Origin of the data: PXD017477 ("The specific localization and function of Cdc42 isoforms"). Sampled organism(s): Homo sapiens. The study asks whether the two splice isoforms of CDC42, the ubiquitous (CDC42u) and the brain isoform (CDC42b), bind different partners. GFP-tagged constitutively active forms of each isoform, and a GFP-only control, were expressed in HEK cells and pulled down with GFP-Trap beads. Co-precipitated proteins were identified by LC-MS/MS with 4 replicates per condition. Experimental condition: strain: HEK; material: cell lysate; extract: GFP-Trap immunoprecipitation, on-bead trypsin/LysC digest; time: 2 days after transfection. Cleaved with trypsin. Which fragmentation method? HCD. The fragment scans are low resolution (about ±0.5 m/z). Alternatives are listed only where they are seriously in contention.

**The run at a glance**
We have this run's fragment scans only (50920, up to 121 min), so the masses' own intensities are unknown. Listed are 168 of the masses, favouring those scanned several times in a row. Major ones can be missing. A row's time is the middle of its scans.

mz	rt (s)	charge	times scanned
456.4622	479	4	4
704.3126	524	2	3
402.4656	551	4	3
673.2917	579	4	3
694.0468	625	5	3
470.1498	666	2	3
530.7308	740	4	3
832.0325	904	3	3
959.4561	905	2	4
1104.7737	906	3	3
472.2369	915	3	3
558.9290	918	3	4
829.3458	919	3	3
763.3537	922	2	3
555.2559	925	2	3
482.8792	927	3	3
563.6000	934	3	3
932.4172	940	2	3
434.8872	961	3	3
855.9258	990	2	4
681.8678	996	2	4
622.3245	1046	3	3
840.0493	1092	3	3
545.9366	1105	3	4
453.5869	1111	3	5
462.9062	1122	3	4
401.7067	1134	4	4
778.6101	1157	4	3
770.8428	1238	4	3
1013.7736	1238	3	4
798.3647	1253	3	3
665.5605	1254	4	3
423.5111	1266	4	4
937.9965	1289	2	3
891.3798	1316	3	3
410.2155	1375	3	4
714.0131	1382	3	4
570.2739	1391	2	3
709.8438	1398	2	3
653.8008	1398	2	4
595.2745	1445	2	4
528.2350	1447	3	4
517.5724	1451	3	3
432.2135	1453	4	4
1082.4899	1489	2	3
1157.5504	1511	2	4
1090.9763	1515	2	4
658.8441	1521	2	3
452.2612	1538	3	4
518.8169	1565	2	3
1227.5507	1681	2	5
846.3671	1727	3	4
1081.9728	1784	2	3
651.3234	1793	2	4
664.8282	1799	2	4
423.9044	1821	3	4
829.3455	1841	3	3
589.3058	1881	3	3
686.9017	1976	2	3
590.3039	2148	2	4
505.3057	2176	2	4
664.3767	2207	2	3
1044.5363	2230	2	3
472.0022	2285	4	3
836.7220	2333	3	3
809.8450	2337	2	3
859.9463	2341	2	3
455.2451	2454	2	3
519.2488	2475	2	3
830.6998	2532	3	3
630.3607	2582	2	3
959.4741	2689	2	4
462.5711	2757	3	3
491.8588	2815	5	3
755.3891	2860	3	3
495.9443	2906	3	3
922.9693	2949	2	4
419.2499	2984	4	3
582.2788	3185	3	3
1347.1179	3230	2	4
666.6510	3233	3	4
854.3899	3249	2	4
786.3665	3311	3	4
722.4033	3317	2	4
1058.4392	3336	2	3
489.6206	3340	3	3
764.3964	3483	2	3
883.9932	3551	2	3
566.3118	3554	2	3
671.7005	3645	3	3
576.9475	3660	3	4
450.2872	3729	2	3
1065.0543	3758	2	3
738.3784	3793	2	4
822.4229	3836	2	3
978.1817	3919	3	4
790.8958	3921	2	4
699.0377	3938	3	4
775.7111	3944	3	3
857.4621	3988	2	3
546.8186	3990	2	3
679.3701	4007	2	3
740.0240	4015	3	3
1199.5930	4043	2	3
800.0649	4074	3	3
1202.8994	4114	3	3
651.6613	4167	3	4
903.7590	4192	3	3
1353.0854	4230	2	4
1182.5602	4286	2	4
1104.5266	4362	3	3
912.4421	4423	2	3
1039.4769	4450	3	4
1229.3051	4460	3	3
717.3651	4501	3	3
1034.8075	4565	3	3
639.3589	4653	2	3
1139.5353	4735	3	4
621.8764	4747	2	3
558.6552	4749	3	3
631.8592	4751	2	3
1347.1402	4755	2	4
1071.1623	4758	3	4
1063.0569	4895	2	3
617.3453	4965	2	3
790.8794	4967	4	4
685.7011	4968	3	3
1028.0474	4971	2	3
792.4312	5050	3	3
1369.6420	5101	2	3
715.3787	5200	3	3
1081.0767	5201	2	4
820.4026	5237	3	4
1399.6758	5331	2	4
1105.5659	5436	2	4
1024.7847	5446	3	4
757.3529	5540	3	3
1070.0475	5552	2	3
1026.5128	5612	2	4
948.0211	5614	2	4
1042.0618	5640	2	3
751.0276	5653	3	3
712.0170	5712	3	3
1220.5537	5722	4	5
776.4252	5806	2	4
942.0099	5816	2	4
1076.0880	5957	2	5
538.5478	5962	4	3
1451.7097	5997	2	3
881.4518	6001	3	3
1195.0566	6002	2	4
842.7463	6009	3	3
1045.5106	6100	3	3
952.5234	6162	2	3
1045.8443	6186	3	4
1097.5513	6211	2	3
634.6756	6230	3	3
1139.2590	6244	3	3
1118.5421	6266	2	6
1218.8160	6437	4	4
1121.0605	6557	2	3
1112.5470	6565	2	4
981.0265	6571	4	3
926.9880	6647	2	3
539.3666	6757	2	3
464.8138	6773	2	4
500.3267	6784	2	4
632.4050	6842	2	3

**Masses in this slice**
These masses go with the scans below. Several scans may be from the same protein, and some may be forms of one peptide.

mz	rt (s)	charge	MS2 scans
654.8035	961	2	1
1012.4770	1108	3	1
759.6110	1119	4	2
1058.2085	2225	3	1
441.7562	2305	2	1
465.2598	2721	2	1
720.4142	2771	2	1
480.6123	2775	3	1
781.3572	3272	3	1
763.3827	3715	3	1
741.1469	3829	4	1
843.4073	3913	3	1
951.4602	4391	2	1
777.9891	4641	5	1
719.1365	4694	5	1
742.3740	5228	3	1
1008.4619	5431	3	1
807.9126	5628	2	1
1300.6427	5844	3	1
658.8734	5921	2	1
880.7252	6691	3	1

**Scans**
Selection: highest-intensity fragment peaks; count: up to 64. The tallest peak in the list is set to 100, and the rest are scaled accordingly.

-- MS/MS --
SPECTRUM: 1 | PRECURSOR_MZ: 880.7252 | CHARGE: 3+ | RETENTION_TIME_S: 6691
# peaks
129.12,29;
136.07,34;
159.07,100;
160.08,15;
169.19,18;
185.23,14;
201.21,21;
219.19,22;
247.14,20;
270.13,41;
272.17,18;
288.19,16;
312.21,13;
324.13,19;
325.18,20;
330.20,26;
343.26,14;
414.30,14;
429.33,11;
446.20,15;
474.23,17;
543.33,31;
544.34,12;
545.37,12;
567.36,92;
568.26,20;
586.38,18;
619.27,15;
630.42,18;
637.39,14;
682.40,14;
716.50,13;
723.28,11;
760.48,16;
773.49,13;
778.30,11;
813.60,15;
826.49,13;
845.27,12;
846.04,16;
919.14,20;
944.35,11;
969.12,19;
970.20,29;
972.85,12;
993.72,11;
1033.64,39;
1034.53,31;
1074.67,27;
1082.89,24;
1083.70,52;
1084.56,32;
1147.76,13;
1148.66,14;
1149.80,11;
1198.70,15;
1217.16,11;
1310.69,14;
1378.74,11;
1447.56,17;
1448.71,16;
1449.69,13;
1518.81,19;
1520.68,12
What each peak is:
272.17 y2
343.26 y3
414.30 y4
682.40 y6
813.60 y7
944.35 y8
1520.68 y14
846.04 y16(2+)
970.20 y18(2+)
1083.70 y20(2+)
723.28 y20(3+)
288.19 b3
474.23 b4
325.18 y3-H2O
716.50 y13-H2O(2+)
270.13 b3-H2O
446.20 a4
543.33 a5
159.07 imm. W
Assignment: SSLWPMTFGLACCAVEMMHMAAPR
Certainty: probable
Protein: NADH dehydrogenase [ubiquinone] iron-sulfur protein 7, mitochondrial (NDUFS7, O75251)

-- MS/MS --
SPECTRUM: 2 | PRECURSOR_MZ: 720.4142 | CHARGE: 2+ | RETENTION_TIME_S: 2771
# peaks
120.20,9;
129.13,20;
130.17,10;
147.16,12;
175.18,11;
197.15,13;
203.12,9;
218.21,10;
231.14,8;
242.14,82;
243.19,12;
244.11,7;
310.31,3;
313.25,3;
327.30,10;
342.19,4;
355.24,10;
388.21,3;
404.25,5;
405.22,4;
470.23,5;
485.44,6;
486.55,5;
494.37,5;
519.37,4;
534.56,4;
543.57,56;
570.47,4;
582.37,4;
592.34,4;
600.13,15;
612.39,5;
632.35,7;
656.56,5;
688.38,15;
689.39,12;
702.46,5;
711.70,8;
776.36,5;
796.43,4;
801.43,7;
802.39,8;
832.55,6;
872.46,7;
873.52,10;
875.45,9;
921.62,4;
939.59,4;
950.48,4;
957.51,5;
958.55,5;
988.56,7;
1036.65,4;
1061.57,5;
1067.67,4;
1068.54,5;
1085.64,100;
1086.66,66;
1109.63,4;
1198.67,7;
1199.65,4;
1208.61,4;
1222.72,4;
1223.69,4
What each peak is:
147.16 y1
218.21 y2
404.25 y4
519.37 y5
875.45 y8
988.56 y9
1085.64 y10
543.57 y10(2+)
1198.67 y11
600.13 y11(2+)
656.56 y12(2+)
129.13 b2
242.14 b3
355.24 b4
921.62 b9
1036.65 b10
1222.72 b12
1067.67 y10-H2O
1068.54 y10-NH3
327.30 a4
1086.66 y10 iso1
1199.65 y11 iso1
Assignment: GALLPLSIRDGEAK
Certainty: confident
Protein: Exocyst complex component 2 (EXOC2, Q96KP1)

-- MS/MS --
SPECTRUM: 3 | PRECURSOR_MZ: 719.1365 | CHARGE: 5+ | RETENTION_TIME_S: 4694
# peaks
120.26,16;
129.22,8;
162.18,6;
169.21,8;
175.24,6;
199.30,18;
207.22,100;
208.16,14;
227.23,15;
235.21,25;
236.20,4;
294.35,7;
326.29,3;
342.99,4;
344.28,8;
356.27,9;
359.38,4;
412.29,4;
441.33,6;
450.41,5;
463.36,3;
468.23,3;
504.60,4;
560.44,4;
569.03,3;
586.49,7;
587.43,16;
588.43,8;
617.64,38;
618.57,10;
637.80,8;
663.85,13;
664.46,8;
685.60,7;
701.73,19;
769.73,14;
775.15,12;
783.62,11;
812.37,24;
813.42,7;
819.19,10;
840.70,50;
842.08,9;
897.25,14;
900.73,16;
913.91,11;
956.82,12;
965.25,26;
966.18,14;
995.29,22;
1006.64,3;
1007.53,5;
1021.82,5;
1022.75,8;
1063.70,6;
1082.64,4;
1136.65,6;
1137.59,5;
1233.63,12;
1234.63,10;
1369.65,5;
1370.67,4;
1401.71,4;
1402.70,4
What each peak is:
175.24 y1
450.41 y3
587.43 y4
294.35 y4(2+)
1007.53 y7
504.60 y7(2+)
1136.65 y8
569.03 y8(2+)
1233.63 y9
617.64 y9(2+)
1401.71 y11
701.73 y11(2+)
775.15 y12(2+)
897.25 y14(2+)
995.29 y16(2+)
663.85 y16(3+)
1063.70 y17(2+)
1369.65 y22(2+)
913.91 y22(3+)
235.21 b2
463.36 b4
900.73 b15(2+)
965.25 b16(2+)
1022.75 b17(2+)
207.22 a2
842.08 b14-H2O(2+) or y20(3+)
956.82 y23(3+) or b16-NH3(2+)
120.26 imm. F
588.43 y4 iso1
1137.59 y8 iso1
1234.63 y9 iso1
1402.70 y11 iso1
Assignment: SFLDDFESKYSFHPVEDFPAPEEYKHFQR
Certainty: confident
Protein: WAS/WASL-interacting protein family member 2 (WIPF2, Q8TF74)

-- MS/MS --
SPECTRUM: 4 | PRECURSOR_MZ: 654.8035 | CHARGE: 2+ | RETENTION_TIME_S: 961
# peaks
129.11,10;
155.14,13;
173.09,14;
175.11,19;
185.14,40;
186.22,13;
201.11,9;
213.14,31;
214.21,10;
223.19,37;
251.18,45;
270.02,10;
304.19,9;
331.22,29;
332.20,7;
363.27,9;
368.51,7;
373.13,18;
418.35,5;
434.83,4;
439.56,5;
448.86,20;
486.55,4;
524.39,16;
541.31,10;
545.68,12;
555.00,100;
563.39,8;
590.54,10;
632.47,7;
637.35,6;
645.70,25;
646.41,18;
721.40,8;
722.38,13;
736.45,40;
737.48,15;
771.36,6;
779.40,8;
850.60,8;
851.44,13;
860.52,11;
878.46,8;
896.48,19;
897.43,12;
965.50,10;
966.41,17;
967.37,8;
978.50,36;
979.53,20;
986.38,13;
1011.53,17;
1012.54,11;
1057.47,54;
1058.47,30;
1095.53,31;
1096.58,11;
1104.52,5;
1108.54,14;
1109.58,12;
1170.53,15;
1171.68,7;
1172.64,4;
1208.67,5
What each peak is:
175.11 y1
524.39 y4
736.45 y6
896.48 y8
448.86 y8(2+)
1011.53 y9
1108.54 y10
555.00 y10(2+)
590.54 y11(2+)
201.11 b2
878.46 y8-H2O
173.09 a2
645.70 precursor-H2O(2+)
737.48 y6 iso1
897.43 y8 iso1
1012.54 y9 iso1
1109.58 y10 iso1
Assignment: EAPDGCPDHVLR
Certainty: probable
Protein: Neurochondrin (NCDN, Q9UBB6)

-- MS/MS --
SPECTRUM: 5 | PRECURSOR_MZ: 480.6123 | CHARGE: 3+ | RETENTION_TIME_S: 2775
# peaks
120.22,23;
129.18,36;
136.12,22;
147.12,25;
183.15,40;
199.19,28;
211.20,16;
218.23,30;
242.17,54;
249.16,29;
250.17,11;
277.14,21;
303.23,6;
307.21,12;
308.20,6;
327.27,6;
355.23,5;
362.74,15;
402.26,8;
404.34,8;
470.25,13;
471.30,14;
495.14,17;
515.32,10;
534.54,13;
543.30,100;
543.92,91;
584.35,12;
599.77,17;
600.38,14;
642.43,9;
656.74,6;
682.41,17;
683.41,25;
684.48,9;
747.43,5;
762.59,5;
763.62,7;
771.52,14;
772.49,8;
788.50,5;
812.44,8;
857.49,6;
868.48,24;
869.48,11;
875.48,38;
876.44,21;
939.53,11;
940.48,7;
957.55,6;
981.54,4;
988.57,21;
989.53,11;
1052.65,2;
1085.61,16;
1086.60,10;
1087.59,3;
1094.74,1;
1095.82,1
Same neutral mass as scan 2, at another charge and at about the same time. The peaks in common include that scan's y2, y4, y8, y9, y10, y10(2+), y11(2+) and y12(2+).
What each peak is:
147.12 y1
218.23 y2
404.34 y4
788.50 y7
875.48 y8
988.57 y9
495.14 y9(2+)
1085.61 y10
543.30 y10(2+)
362.74 y10(3+)
599.77 y11(2+)
656.74 y12(2+)
129.18 b2
242.17 b3
355.23 b4
857.49 y8-H2O
534.54 y10-H2O(2+)
747.43 b8-H2O
876.44 y8 iso1
989.53 y9 iso1
1086.60 y10 iso1
Assignment: GALLPLSIRDGEAK
Certainty: confident
Protein: Exocyst complex component 2 (EXOC2, Q96KP1)

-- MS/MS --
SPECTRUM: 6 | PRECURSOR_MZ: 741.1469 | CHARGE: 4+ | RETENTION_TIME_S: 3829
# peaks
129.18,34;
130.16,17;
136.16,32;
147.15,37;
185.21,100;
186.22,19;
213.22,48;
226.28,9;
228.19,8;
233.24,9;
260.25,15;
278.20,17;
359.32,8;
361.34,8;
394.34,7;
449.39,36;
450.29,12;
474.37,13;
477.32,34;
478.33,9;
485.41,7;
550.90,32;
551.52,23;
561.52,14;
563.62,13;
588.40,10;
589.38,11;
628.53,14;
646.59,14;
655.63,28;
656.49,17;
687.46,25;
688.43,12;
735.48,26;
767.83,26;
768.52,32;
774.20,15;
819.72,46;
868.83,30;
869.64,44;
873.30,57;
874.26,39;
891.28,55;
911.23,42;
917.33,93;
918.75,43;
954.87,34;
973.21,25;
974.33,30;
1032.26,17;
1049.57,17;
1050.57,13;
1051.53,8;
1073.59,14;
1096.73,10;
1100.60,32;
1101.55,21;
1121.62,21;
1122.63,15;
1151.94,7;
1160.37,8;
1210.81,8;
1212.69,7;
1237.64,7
What each peak is:
147.15 y1
260.25 y2
359.32 y3
474.37 y4
589.38 y5
1073.59 y10
1210.81 y11
819.72 y15(2+)
868.83 y16(2+)
918.75 y17(2+)
655.63 y18(3+)
1032.26 y19(2+)
1160.37 y21(2+)
954.87 y26(3+)
213.22 b2
563.62 b10(2+)
129.18 y1-H2O
1151.94 y21-NH3(2+)
185.21 a2
767.83 b21(3+) or y21-H2O(3+)
Assignment: VLEDGKQQVQVVGLQEHLVNSADDVIK at M+1
Certainty: likely
Protein: Kinesin-like protein KIF2C (KIF2C, Q99661), if the peptide is right

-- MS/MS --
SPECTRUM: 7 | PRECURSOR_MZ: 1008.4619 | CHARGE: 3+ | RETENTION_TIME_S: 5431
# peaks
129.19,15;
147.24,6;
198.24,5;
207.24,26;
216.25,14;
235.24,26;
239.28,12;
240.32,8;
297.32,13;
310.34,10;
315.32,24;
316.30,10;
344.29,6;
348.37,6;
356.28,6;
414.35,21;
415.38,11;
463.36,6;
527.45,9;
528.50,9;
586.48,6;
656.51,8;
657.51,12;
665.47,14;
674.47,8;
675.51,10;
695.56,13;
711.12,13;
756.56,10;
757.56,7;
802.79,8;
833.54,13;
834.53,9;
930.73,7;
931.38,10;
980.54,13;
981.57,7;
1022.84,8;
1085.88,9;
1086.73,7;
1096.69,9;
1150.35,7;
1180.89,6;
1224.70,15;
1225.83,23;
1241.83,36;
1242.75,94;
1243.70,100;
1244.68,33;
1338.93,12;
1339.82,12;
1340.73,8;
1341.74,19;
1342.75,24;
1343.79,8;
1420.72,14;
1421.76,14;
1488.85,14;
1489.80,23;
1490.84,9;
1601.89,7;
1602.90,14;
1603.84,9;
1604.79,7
Against scan 3, this peptide measures about 568.28 Da lighter. Recurring here: that scan's b2, b4 and b17(2+). Moved by the same mass, divided by the ion's charge: scan 3's y9 to 665.47 (y5 here), y11 to 833.54 (y7 here), y16(2+) to 711.12 (y12(2+) here), y22(2+) to 1085.88 (y18(2+) here).
What each peak is:
147.24 y1
310.34 y2
665.47 y5
833.54 y7
980.54 y8
1224.70 y10
1420.72 y12
711.12 y12(2+)
1085.88 y18(2+)
1150.35 y19(2+)
1338.93 y22(2+)
930.73 y23(3+)
235.24 b2
348.37 b3
463.36 b4
802.79 b13(2+)
1022.84 b17(2+)
129.19 y1-H2O
207.24 a2
834.53 y7 iso1
981.57 y8 iso1
1421.76 y12 iso1
Assignment: SFLDDFESKYSFHPVEDFPAPEEYK
Certainty: confident
Protein: WAS/WASL-interacting protein family member 2 (WIPF2, Q8TF74)

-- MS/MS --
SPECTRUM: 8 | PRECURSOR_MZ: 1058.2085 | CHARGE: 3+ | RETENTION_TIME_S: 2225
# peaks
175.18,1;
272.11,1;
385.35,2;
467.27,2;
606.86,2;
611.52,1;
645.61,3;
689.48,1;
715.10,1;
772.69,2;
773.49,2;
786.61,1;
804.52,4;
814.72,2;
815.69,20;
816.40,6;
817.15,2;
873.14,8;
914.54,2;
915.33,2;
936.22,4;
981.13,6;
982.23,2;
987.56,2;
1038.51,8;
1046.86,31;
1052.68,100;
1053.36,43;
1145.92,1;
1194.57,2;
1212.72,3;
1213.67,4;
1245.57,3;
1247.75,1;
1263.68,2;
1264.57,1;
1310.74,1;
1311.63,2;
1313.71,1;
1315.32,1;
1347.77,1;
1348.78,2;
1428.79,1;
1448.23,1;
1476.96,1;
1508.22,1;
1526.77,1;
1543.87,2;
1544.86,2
What each peak is:
385.35 y3
1038.51 y9
1212.72 y11
1543.87 y14
467.27 b5
645.61 b14(2+)
815.69 b17(2+)
873.14 b18(2+)
981.13 b20(2+)
914.54 b19-H2O(2+)
1052.68 precursor-H2O(3+)
1544.86 y14 iso1
Assignment: AAAPRPPVSAASGRPQDDTDSSRASLPELPR
Certainty: probable
Protein: WAS/WASL-interacting protein family member 2 (WIPF2, Q8TF74)

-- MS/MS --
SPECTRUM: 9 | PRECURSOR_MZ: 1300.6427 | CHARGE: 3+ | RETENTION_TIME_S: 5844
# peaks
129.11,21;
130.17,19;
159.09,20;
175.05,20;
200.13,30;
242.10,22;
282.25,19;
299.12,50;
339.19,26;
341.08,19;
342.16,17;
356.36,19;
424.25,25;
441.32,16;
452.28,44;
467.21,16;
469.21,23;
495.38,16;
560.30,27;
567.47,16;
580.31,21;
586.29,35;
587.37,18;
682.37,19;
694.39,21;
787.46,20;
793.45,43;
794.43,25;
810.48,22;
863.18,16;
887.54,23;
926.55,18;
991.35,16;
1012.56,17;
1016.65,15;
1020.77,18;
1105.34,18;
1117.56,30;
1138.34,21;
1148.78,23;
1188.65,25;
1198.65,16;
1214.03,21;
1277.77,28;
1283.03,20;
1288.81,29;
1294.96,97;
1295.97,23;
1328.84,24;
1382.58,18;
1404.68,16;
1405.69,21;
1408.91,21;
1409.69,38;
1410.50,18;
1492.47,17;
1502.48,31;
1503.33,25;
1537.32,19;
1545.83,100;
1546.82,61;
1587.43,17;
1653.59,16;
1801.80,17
What each peak is:
175.05 y1
560.30 y4
887.54 y7
1117.56 y9
1188.65 y10
1404.68 y12
1105.34 y20(2+)
1148.78 y21(2+)
1502.48 y26(2+)
1545.83 y27(2+)
1801.80 y32(2+)
200.13 b2
299.12 b3
469.21 b5
810.48 b8
1198.65 b11
282.25 b3-NH3
339.19 b4-NH3
452.28 b5-NH3
580.31 b6-NH3
694.39 b7-NH3
793.45 b8-NH3
441.32 a5
356.36 b4 or b7(2+)
1016.65 y8 or b19(2+)
1294.96 precursor-H2O(3+)
159.09 imm. W
794.43 b8-NH3 iso1
Assignment: QAVGIQNVSWN(deam)YDQSAVVATLHLSEATENNVAWQR
Certainty: possible
Could also be: QAVGIQNVSWNYDQSAVVATLHLSEATENNVAWQR at M+1 - unlikely; QAVGIQNVSWNYDQ(deam)SAVVATLHLSEATENNVAWQR - unlikely
Protein: Ubiquinone biosynthesis monooxygenase COQ6, mitochondrial (COQ6, Q9Y2Z9)

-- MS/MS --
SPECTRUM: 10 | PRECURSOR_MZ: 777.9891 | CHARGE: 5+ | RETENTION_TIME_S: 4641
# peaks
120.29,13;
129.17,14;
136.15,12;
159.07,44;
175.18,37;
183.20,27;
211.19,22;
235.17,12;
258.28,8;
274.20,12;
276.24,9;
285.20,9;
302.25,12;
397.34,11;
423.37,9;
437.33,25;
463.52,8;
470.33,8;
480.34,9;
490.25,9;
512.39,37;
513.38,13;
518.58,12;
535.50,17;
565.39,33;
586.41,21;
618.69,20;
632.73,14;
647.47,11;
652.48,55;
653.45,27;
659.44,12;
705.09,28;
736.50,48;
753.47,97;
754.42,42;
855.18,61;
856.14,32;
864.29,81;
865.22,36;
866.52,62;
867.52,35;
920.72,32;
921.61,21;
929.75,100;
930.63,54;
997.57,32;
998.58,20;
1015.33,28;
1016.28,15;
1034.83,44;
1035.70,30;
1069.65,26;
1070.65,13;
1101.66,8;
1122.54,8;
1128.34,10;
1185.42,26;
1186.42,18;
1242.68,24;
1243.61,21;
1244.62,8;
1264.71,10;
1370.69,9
What each peak is:
175.18 y1
274.20 y2
437.33 y3
565.39 y4
652.48 y5
753.47 y6
866.52 y7
997.57 y8
1242.68 y11
1370.69 y12
1015.33 y17(2+)
423.37 b3
736.50 b6
705.09 b12(2+)
864.29 b16(2+)
929.75 b17(2+)
1034.83 b19(2+)
1185.42 b21(2+)
920.72 b17-H2O(2+)
129.17 a1
258.28 a2
136.15 imm. Y
159.07 imm. W
653.45 y5 iso1
754.42 y6 iso1
867.52 y7 iso1
998.58 y8 iso1
1243.61 y11 iso1
Assignment: REHSLIKPYQGVGSSSMPLWDFQGSTMLTSQYVR
Certainty: confident
Protein: Vesicular integral-membrane protein VIP36 (LMAN2, Q12907)

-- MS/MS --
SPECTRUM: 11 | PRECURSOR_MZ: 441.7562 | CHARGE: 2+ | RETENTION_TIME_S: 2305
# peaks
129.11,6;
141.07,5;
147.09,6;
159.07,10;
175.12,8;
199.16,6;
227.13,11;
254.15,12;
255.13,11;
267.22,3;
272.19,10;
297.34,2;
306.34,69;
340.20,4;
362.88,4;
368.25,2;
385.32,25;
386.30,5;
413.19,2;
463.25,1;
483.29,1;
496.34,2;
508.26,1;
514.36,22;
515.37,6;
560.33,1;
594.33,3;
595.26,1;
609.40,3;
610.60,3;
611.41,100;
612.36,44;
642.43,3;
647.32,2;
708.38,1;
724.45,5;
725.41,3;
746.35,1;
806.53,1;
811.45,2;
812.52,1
What each peak is:
175.12 y1
385.32 y3
514.36 y4
611.41 y5
306.34 y5(2+)
724.45 y6
362.88 y6(2+)
811.45 y7
159.07 b2
708.38 b7
368.25 y3-NH3
496.34 y4-H2O
141.07 b2-H2O
254.15 b3-H2O or y2-H2O
272.19 b3 or y2
386.30 y3 iso1
515.37 y4 iso1
612.36 y5 iso1
725.41 y6 iso1
Assignment: ASLPELPR
Certainty: confident
Protein: WAS/WASL-interacting protein family member 2 (WIPF2, Q8TF74)

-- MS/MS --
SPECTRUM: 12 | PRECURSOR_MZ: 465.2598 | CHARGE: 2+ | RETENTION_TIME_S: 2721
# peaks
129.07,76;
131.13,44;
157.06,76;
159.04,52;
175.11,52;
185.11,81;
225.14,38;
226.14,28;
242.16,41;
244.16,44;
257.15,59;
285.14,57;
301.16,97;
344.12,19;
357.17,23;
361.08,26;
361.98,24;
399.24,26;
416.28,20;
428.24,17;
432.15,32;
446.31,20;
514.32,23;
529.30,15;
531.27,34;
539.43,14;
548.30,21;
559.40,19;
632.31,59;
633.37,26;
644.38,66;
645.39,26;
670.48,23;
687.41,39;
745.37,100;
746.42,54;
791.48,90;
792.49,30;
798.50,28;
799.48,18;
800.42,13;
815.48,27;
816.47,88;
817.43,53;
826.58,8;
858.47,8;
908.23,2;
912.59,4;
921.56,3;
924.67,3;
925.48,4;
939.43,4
What each peak is:
244.16 y2
301.16 y3
416.28 y4
529.30 y5
632.31 y6
745.37 y7
816.47 y8
185.11 b2
514.32 b5
129.07 y1-H2O
399.24 y4-NH3
798.50 y8-H2O
157.06 a2
633.37 y6 iso1
746.42 y7 iso1
799.48 y8-H2O iso1
817.43 y8 iso1
Assignment: IALCIDGPK
Certainty: probable
Protein: FAST kinase domain-containing protein 3, mitochondrial (FASTKD3, Q14CZ7)

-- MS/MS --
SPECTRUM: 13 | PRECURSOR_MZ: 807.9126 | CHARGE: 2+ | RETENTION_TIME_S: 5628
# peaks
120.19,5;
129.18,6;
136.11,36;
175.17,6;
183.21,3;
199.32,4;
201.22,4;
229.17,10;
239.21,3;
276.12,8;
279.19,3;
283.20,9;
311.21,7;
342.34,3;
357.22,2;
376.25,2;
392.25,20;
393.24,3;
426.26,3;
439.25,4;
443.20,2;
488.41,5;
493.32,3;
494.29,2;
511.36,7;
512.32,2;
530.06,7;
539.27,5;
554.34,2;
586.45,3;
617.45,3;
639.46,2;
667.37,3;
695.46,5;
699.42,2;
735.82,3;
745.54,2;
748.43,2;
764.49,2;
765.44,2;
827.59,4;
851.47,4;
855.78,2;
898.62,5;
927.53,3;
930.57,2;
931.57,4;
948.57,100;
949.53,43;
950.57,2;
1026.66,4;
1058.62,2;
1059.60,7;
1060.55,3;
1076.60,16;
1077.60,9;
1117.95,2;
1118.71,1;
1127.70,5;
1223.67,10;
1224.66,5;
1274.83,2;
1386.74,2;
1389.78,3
What each peak is:
175.17 y1
488.41 y4
617.45 y5
426.26 y7(2+)
948.57 y8
1076.60 y9
1223.67 y10
229.17 b2
392.25 b3
539.27 b4
667.37 b5
1127.70 b9
930.57 y8-H2O
931.57 y8-NH3
1058.62 y9-H2O
1059.60 y9-NH3
201.22 a2
511.36 a4
120.19 imm. F
136.11 imm. Y
393.24 b3 iso1
949.53 y8 iso1
1060.55 y9-NH3 iso1
1077.60 y9 iso1
1224.66 y10 iso1
Assignment: LDYFQPSFESLIR
Certainty: confident
Protein: Bridging integrator 3 (BIN3, Q9NQY0)

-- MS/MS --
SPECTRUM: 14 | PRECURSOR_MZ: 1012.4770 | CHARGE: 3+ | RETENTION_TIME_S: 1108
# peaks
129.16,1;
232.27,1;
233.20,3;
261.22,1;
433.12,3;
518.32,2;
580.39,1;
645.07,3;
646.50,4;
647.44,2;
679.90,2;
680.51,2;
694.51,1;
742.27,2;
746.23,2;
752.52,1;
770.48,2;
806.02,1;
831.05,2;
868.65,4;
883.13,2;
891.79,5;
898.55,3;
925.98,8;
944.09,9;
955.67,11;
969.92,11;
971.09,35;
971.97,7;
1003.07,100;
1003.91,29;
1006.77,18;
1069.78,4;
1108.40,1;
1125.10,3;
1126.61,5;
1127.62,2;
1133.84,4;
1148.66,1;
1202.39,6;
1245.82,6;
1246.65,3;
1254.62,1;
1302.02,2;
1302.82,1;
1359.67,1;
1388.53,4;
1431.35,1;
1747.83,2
What each peak is:
645.07 y10(2+)
891.79 y15(2+)
955.67 y16(2+)
1069.78 y18(2+)
1133.84 y19(2+)
1202.39 y20(2+)
1245.82 y21(2+)
868.65 y22(3+)
1388.53 y24(2+)
925.98 y24(3+)
261.22 b2
433.12 b4
770.48 b7
898.55 b8
1126.61 b10
1254.62 b11
1747.83 b16
1003.07 b18(2+)
233.20 a2
1006.77 precursor-H2O(3+)
1127.62 b10 iso1
Assignment: IFGDLSHQLDQPGHSDEQRERENEAK
Certainty: confident
Protein: Bridging integrator 3 (BIN3, Q9NQY0)

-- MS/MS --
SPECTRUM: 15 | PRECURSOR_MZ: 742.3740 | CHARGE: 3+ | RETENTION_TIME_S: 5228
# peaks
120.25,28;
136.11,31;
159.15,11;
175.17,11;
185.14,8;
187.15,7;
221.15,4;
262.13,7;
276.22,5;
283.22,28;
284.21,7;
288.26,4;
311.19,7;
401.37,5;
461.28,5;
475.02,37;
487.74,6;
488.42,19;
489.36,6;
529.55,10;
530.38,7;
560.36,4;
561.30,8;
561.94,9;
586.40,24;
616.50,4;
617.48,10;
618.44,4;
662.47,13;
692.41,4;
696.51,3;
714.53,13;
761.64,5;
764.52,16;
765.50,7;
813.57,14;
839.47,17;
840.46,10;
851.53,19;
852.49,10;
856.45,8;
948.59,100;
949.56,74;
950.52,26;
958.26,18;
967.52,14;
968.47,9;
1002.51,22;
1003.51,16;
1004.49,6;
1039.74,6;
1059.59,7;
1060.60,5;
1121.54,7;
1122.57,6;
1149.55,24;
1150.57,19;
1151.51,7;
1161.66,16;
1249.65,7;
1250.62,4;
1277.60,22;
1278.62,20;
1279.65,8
Relative to scan 13, the neutral mass is about 610.29 Da heavier. Recurring here: that scan's y1, y4, y5 and y8. Moved by the same mass: scan 13's b2 to 839.47 (b7 here), b3 to 1002.51 (b8 here), b4 to 1149.55 (b9 here), b5 to 1277.60 (b10 here).
What each peak is:
175.17 y1
288.26 y2
401.37 y3
488.42 y4
617.48 y5
764.52 y6
851.53 y7
948.59 y8
475.02 y8(2+)
958.26 y16(2+)
1039.74 y17(2+)
311.19 b2
839.47 b7
1002.51 b8
1149.55 b9
1277.60 b10
1059.59 y9-NH3
283.22 a2
696.51 a6
136.11 imm. Y
489.36 y4 iso1
618.44 y5 iso1
765.50 y6 iso1
840.46 b7 iso1
852.49 y7 iso1
949.56 y8 iso1
1003.51 b8 iso1
1060.60 y9-NH3 iso1
1150.57 b9 iso1
1278.62 b10 iso1
Assignment: FYGSRLDYFQPSFESLIR
Certainty: confident
Protein: Bridging integrator 3 (BIN3, Q9NQY0)

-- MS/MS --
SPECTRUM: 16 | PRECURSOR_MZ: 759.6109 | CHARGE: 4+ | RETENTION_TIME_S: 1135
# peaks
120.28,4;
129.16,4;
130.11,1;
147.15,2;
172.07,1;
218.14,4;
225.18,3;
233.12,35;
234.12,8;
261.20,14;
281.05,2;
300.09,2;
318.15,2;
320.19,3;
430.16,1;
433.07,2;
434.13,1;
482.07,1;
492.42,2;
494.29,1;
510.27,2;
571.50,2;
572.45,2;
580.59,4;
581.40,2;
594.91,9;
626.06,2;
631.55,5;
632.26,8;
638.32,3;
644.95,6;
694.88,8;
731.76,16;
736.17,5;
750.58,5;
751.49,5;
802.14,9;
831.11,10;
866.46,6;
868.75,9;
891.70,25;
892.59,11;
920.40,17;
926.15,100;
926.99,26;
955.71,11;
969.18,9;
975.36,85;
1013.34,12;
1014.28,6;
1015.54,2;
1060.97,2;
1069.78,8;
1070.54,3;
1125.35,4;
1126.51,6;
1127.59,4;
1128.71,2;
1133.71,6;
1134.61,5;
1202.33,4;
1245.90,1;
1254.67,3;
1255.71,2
The same neutral mass as scan 14, in a different charge state and at about the same time. Shared peaks include that scan's y10(2+), y15(2+), y16(2+), y18(2+), y19(2+), y20(2+), y22(3+) and y24(3+).
What each peak is:
147.15 y1
218.14 y2
580.59 y9(2+)
644.95 y10(2+)
891.70 y15(2+)
594.91 y15(3+)
955.71 y16(2+)
1013.34 y17(2+)
1069.78 y18(2+)
1133.71 y19(2+)
1202.33 y20(2+)
802.14 y20(3+)
831.11 y21(3+)
868.75 y22(3+)
926.15 y24(3+)
261.20 b2
318.15 b3
433.07 b4
1126.51 b10
1254.67 b11
129.16 y1-H2O
233.12 a2
969.18 y25-H2O(3+) or y25-NH3(3+)
1127.59 b10 iso1
1255.71 b11 iso1
Assignment: IFGDLSHQLDQPGHSDEQRERENEAK
Certainty: confident
Protein: Bridging integrator 3 (BIN3, Q9NQY0)

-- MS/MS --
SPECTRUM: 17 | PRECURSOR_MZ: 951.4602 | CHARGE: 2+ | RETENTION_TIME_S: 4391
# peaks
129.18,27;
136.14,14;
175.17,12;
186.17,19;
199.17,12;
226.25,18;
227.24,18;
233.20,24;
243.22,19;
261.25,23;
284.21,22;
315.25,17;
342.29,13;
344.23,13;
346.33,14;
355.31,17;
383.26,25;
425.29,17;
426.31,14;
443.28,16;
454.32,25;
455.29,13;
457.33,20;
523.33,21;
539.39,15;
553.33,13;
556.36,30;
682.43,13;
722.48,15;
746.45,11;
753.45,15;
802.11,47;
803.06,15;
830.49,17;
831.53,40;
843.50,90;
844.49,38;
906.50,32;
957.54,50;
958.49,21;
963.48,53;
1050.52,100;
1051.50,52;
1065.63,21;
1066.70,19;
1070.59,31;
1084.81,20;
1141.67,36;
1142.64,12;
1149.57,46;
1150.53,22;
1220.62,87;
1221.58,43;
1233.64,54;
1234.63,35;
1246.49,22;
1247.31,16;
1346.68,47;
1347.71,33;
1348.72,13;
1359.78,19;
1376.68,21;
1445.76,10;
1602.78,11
What each peak is:
175.17 y1
425.29 y3
722.48 y6
906.50 y8
963.48 y9
1050.52 y10
1149.57 y11
1220.62 y12
1376.68 y14
1602.78 y16
802.11 y16(2+)
682.43 b7
753.45 b8
1348.72 b15
1065.63 a12
1051.50 y10 iso1
1150.53 y11 iso1
1221.58 y12 iso1
Assignment: ADLPEGVAVSGPSPAEFCR
Certainty: probable
Protein: Mitochondrial Rho GTPase 2 (RHOT2, Q8IXI1)

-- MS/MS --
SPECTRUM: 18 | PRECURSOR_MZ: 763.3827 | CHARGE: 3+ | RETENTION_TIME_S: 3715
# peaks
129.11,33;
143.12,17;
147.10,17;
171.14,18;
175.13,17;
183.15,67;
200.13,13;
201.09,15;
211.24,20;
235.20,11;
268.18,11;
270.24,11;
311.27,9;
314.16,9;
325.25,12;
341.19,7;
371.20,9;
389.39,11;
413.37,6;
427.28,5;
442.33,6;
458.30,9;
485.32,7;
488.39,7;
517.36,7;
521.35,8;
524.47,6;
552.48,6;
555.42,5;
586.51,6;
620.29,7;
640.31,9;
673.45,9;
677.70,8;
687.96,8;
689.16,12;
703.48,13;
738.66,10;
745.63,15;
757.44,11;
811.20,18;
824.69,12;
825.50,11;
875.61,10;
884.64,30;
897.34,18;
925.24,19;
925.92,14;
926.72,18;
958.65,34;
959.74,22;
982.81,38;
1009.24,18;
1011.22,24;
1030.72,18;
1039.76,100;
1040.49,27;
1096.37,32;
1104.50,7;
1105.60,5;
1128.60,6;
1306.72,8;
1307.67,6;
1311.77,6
What each peak is:
147.10 y1
488.39 y4
1104.50 y9
1306.72 y11
703.48 y12(2+)
811.20 y14(2+)
884.64 y15(2+)
982.81 y17(2+)
1011.22 y18(2+)
1039.76 y19(2+)
1096.37 y20(2+)
211.24 b2
268.18 b3
325.25 b4
521.35 b6
442.33 b9(2+)
129.11 y1-H2O
875.61 y15-H2O(2+)
925.24 y16-H2O(2+)
1030.72 y19-H2O(2+)
183.15 a2
757.44 precursor-H2O(3+)
1105.60 y9 iso1
1307.67 y11 iso1
Assignment: PLGGPVFSQVSDCDRLEQNVK
Certainty: probable
Protein: FAST kinase domain-containing protein 3, mitochondrial (FASTKD3, Q14CZ7)

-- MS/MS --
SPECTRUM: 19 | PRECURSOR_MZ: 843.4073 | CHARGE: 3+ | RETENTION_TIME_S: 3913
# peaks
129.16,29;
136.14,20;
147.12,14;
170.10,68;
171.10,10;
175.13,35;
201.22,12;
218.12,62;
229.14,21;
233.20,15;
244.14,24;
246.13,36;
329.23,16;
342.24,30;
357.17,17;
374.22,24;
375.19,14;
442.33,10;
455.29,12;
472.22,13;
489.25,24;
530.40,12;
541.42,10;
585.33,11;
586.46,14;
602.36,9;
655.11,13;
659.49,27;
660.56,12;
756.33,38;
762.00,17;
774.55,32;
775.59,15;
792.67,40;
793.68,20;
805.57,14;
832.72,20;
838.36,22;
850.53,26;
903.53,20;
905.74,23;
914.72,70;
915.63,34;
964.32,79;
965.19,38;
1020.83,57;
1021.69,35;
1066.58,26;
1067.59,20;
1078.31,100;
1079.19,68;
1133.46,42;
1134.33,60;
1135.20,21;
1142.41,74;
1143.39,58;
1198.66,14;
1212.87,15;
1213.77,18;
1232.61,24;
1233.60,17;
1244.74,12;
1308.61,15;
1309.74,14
What each peak is:
175.13 y1
246.13 y2
541.42 b11(2+)
964.32 b18(2+)
1142.41 b21(2+)
762.00 b21(3+)
229.14 y2-NH3
903.53 b9-H2O
244.14 y4(2+) or b5(2+)
374.22 y3 or b4
1078.31 y19(2+) or b20(2+)
Assignment: STANLPEAHGCCWKTEAQNLKAR
Certainty: probable
Protein: Testis-specific protein 10-interacting protein (TSGA10IP, Q3SY00)

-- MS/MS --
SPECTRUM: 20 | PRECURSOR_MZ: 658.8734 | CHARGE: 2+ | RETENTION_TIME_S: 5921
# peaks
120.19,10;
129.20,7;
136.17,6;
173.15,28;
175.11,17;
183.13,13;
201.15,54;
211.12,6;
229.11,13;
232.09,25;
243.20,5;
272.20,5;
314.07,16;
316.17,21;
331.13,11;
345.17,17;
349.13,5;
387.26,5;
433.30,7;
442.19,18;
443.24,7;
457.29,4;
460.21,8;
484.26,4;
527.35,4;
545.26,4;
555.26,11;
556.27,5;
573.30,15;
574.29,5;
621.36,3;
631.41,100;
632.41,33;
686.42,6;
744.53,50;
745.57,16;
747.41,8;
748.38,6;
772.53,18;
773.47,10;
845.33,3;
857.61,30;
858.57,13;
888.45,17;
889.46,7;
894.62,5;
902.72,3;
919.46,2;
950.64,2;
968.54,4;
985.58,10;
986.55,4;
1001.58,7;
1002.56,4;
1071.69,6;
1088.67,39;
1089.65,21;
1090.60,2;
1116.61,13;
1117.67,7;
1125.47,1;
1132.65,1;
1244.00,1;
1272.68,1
What each peak is:
175.11 y1
387.26 y3
631.41 y5
316.17 y5(2+)
744.53 y6
857.61 y7
985.58 y8
1088.67 y9
229.11 b2
460.21 b4
573.30 b5
686.42 b6
968.54 y8-NH3
1071.69 y9-NH3
211.12 b2-H2O
314.07 b3-H2O
442.19 b4-H2O
555.26 b5-H2O
201.15 a2
545.26 a5
120.19 imm. F
574.29 b5 iso1
632.41 y5 iso1
745.57 y6 iso1
858.57 y7 iso1
986.55 y8 iso1
1089.65 y9 iso1
Assignment: EVCQLLPFLVR
Certainty: probable
Protein: Neurochondrin (NCDN, Q9UBB6)

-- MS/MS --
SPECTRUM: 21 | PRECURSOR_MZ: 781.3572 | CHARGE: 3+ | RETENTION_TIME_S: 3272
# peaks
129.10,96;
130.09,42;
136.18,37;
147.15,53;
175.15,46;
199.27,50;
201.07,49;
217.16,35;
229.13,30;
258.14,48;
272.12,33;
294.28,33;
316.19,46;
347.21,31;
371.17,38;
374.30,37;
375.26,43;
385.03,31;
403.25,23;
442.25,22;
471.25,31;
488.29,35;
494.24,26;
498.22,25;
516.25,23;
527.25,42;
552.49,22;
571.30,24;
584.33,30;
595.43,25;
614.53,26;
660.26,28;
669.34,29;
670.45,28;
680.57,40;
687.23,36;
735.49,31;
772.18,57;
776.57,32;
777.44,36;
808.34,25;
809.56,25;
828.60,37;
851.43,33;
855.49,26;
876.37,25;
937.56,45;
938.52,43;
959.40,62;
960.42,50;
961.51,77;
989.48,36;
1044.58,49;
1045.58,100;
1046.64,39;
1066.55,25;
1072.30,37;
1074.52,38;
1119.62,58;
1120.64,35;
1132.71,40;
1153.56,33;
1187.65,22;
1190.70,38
What each peak is:
147.15 y1
294.28 y2
494.24 y4
735.49 y6
937.56 y8
1066.55 y9
1153.56 y10
828.60 y16(2+)
229.13 b2
471.25 b4
687.23 b6
595.43 b12(2+)
129.10 y1-H2O
375.26 y3-H2O
669.34 b6-H2O
201.07 a2
Assignment: VEQNSEPCAGSSSESDLQTVFK
Certainty: probable
Protein: Putative E3 ubiquitin-protein ligase UBR7 (UBR7, Q8N806)

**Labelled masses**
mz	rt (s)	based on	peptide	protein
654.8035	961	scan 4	EAPDGCPDHVLR	NCDN
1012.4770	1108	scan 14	IFGDLSHQLDQPGHSDEQRERENEAK	BIN3
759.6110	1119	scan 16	IFGDLSHQLDQPGHSDEQRERENEAK	BIN3
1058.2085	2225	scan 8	AAAPRPPVSAASGRPQDDTDSSRASLPELPR	WIPF2
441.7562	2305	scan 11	ASLPELPR	WIPF2
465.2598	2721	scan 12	IALCIDGPK	FASTKD3
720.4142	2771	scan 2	GALLPLSIRDGEAK	EXOC2
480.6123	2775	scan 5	GALLPLSIRDGEAK	EXOC2
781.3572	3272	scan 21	VEQNSEPCAGSSSESDLQTVFK	UBR7
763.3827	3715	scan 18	PLGGPVFSQVSDCDRLEQNVK	FASTKD3
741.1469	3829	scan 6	VLEDGKQQVQVVGLQEHLVNSADDVIK at M+1 (uncertain)	KIF2C, if the peptide is right
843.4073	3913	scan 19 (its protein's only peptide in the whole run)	STANLPEAHGCCWKTEAQNLKAR	TSGA10IP (rests on one peptide)
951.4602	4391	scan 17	ADLPEGVAVSGPSPAEFCR	RHOT2
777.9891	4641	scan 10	REHSLIKPYQGVGSSSMPLWDFQGSTMLTSQYVR	LMAN2
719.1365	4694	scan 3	SFLDDFESKYSFHPVEDFPAPEEYKHFQR	WIPF2
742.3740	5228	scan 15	FYGSRLDYFQPSFESLIR	BIN3
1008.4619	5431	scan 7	SFLDDFESKYSFHPVEDFPAPEEYK	WIPF2
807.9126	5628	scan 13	LDYFQPSFESLIR	BIN3
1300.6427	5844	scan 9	QAVGIQNVSWN(deam)YDQSAVVATLHLSEATENNVAWQR (modification uncertain)	COQ6
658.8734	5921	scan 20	EVCQLLPFLVR	NCDN
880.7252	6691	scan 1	SSLWPMTFGLACCAVEMMHMAAPR	NDUFS7

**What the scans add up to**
- Scans 3, 7, 8 and 11: 4 peptides of WAS/WASL-interacting protein family member 2 (WIPF2, Q8TF74). These scans cover residues 120-150 and 391-419 of its 440 residues.
- Scans 4 and 20: 2 peptides of Neurochondrin (NCDN, Q9UBB6). These scans cover residues 93-104 and 413-423 of its 729 residues.
- Scans 12 and 18: 2 peptides of FAST kinase domain-containing protein 3, mitochondrial (FASTKD3, Q14CZ7). These scans cover residues 75-95 and 591-599 of its 662 residues.
- Scans 13, 14, 15 and 16: 3 peptides of Bridging integrator 3 (BIN3, Q9NQY0). These scans cover residues 186-203 and 215-240 of its 253 residues.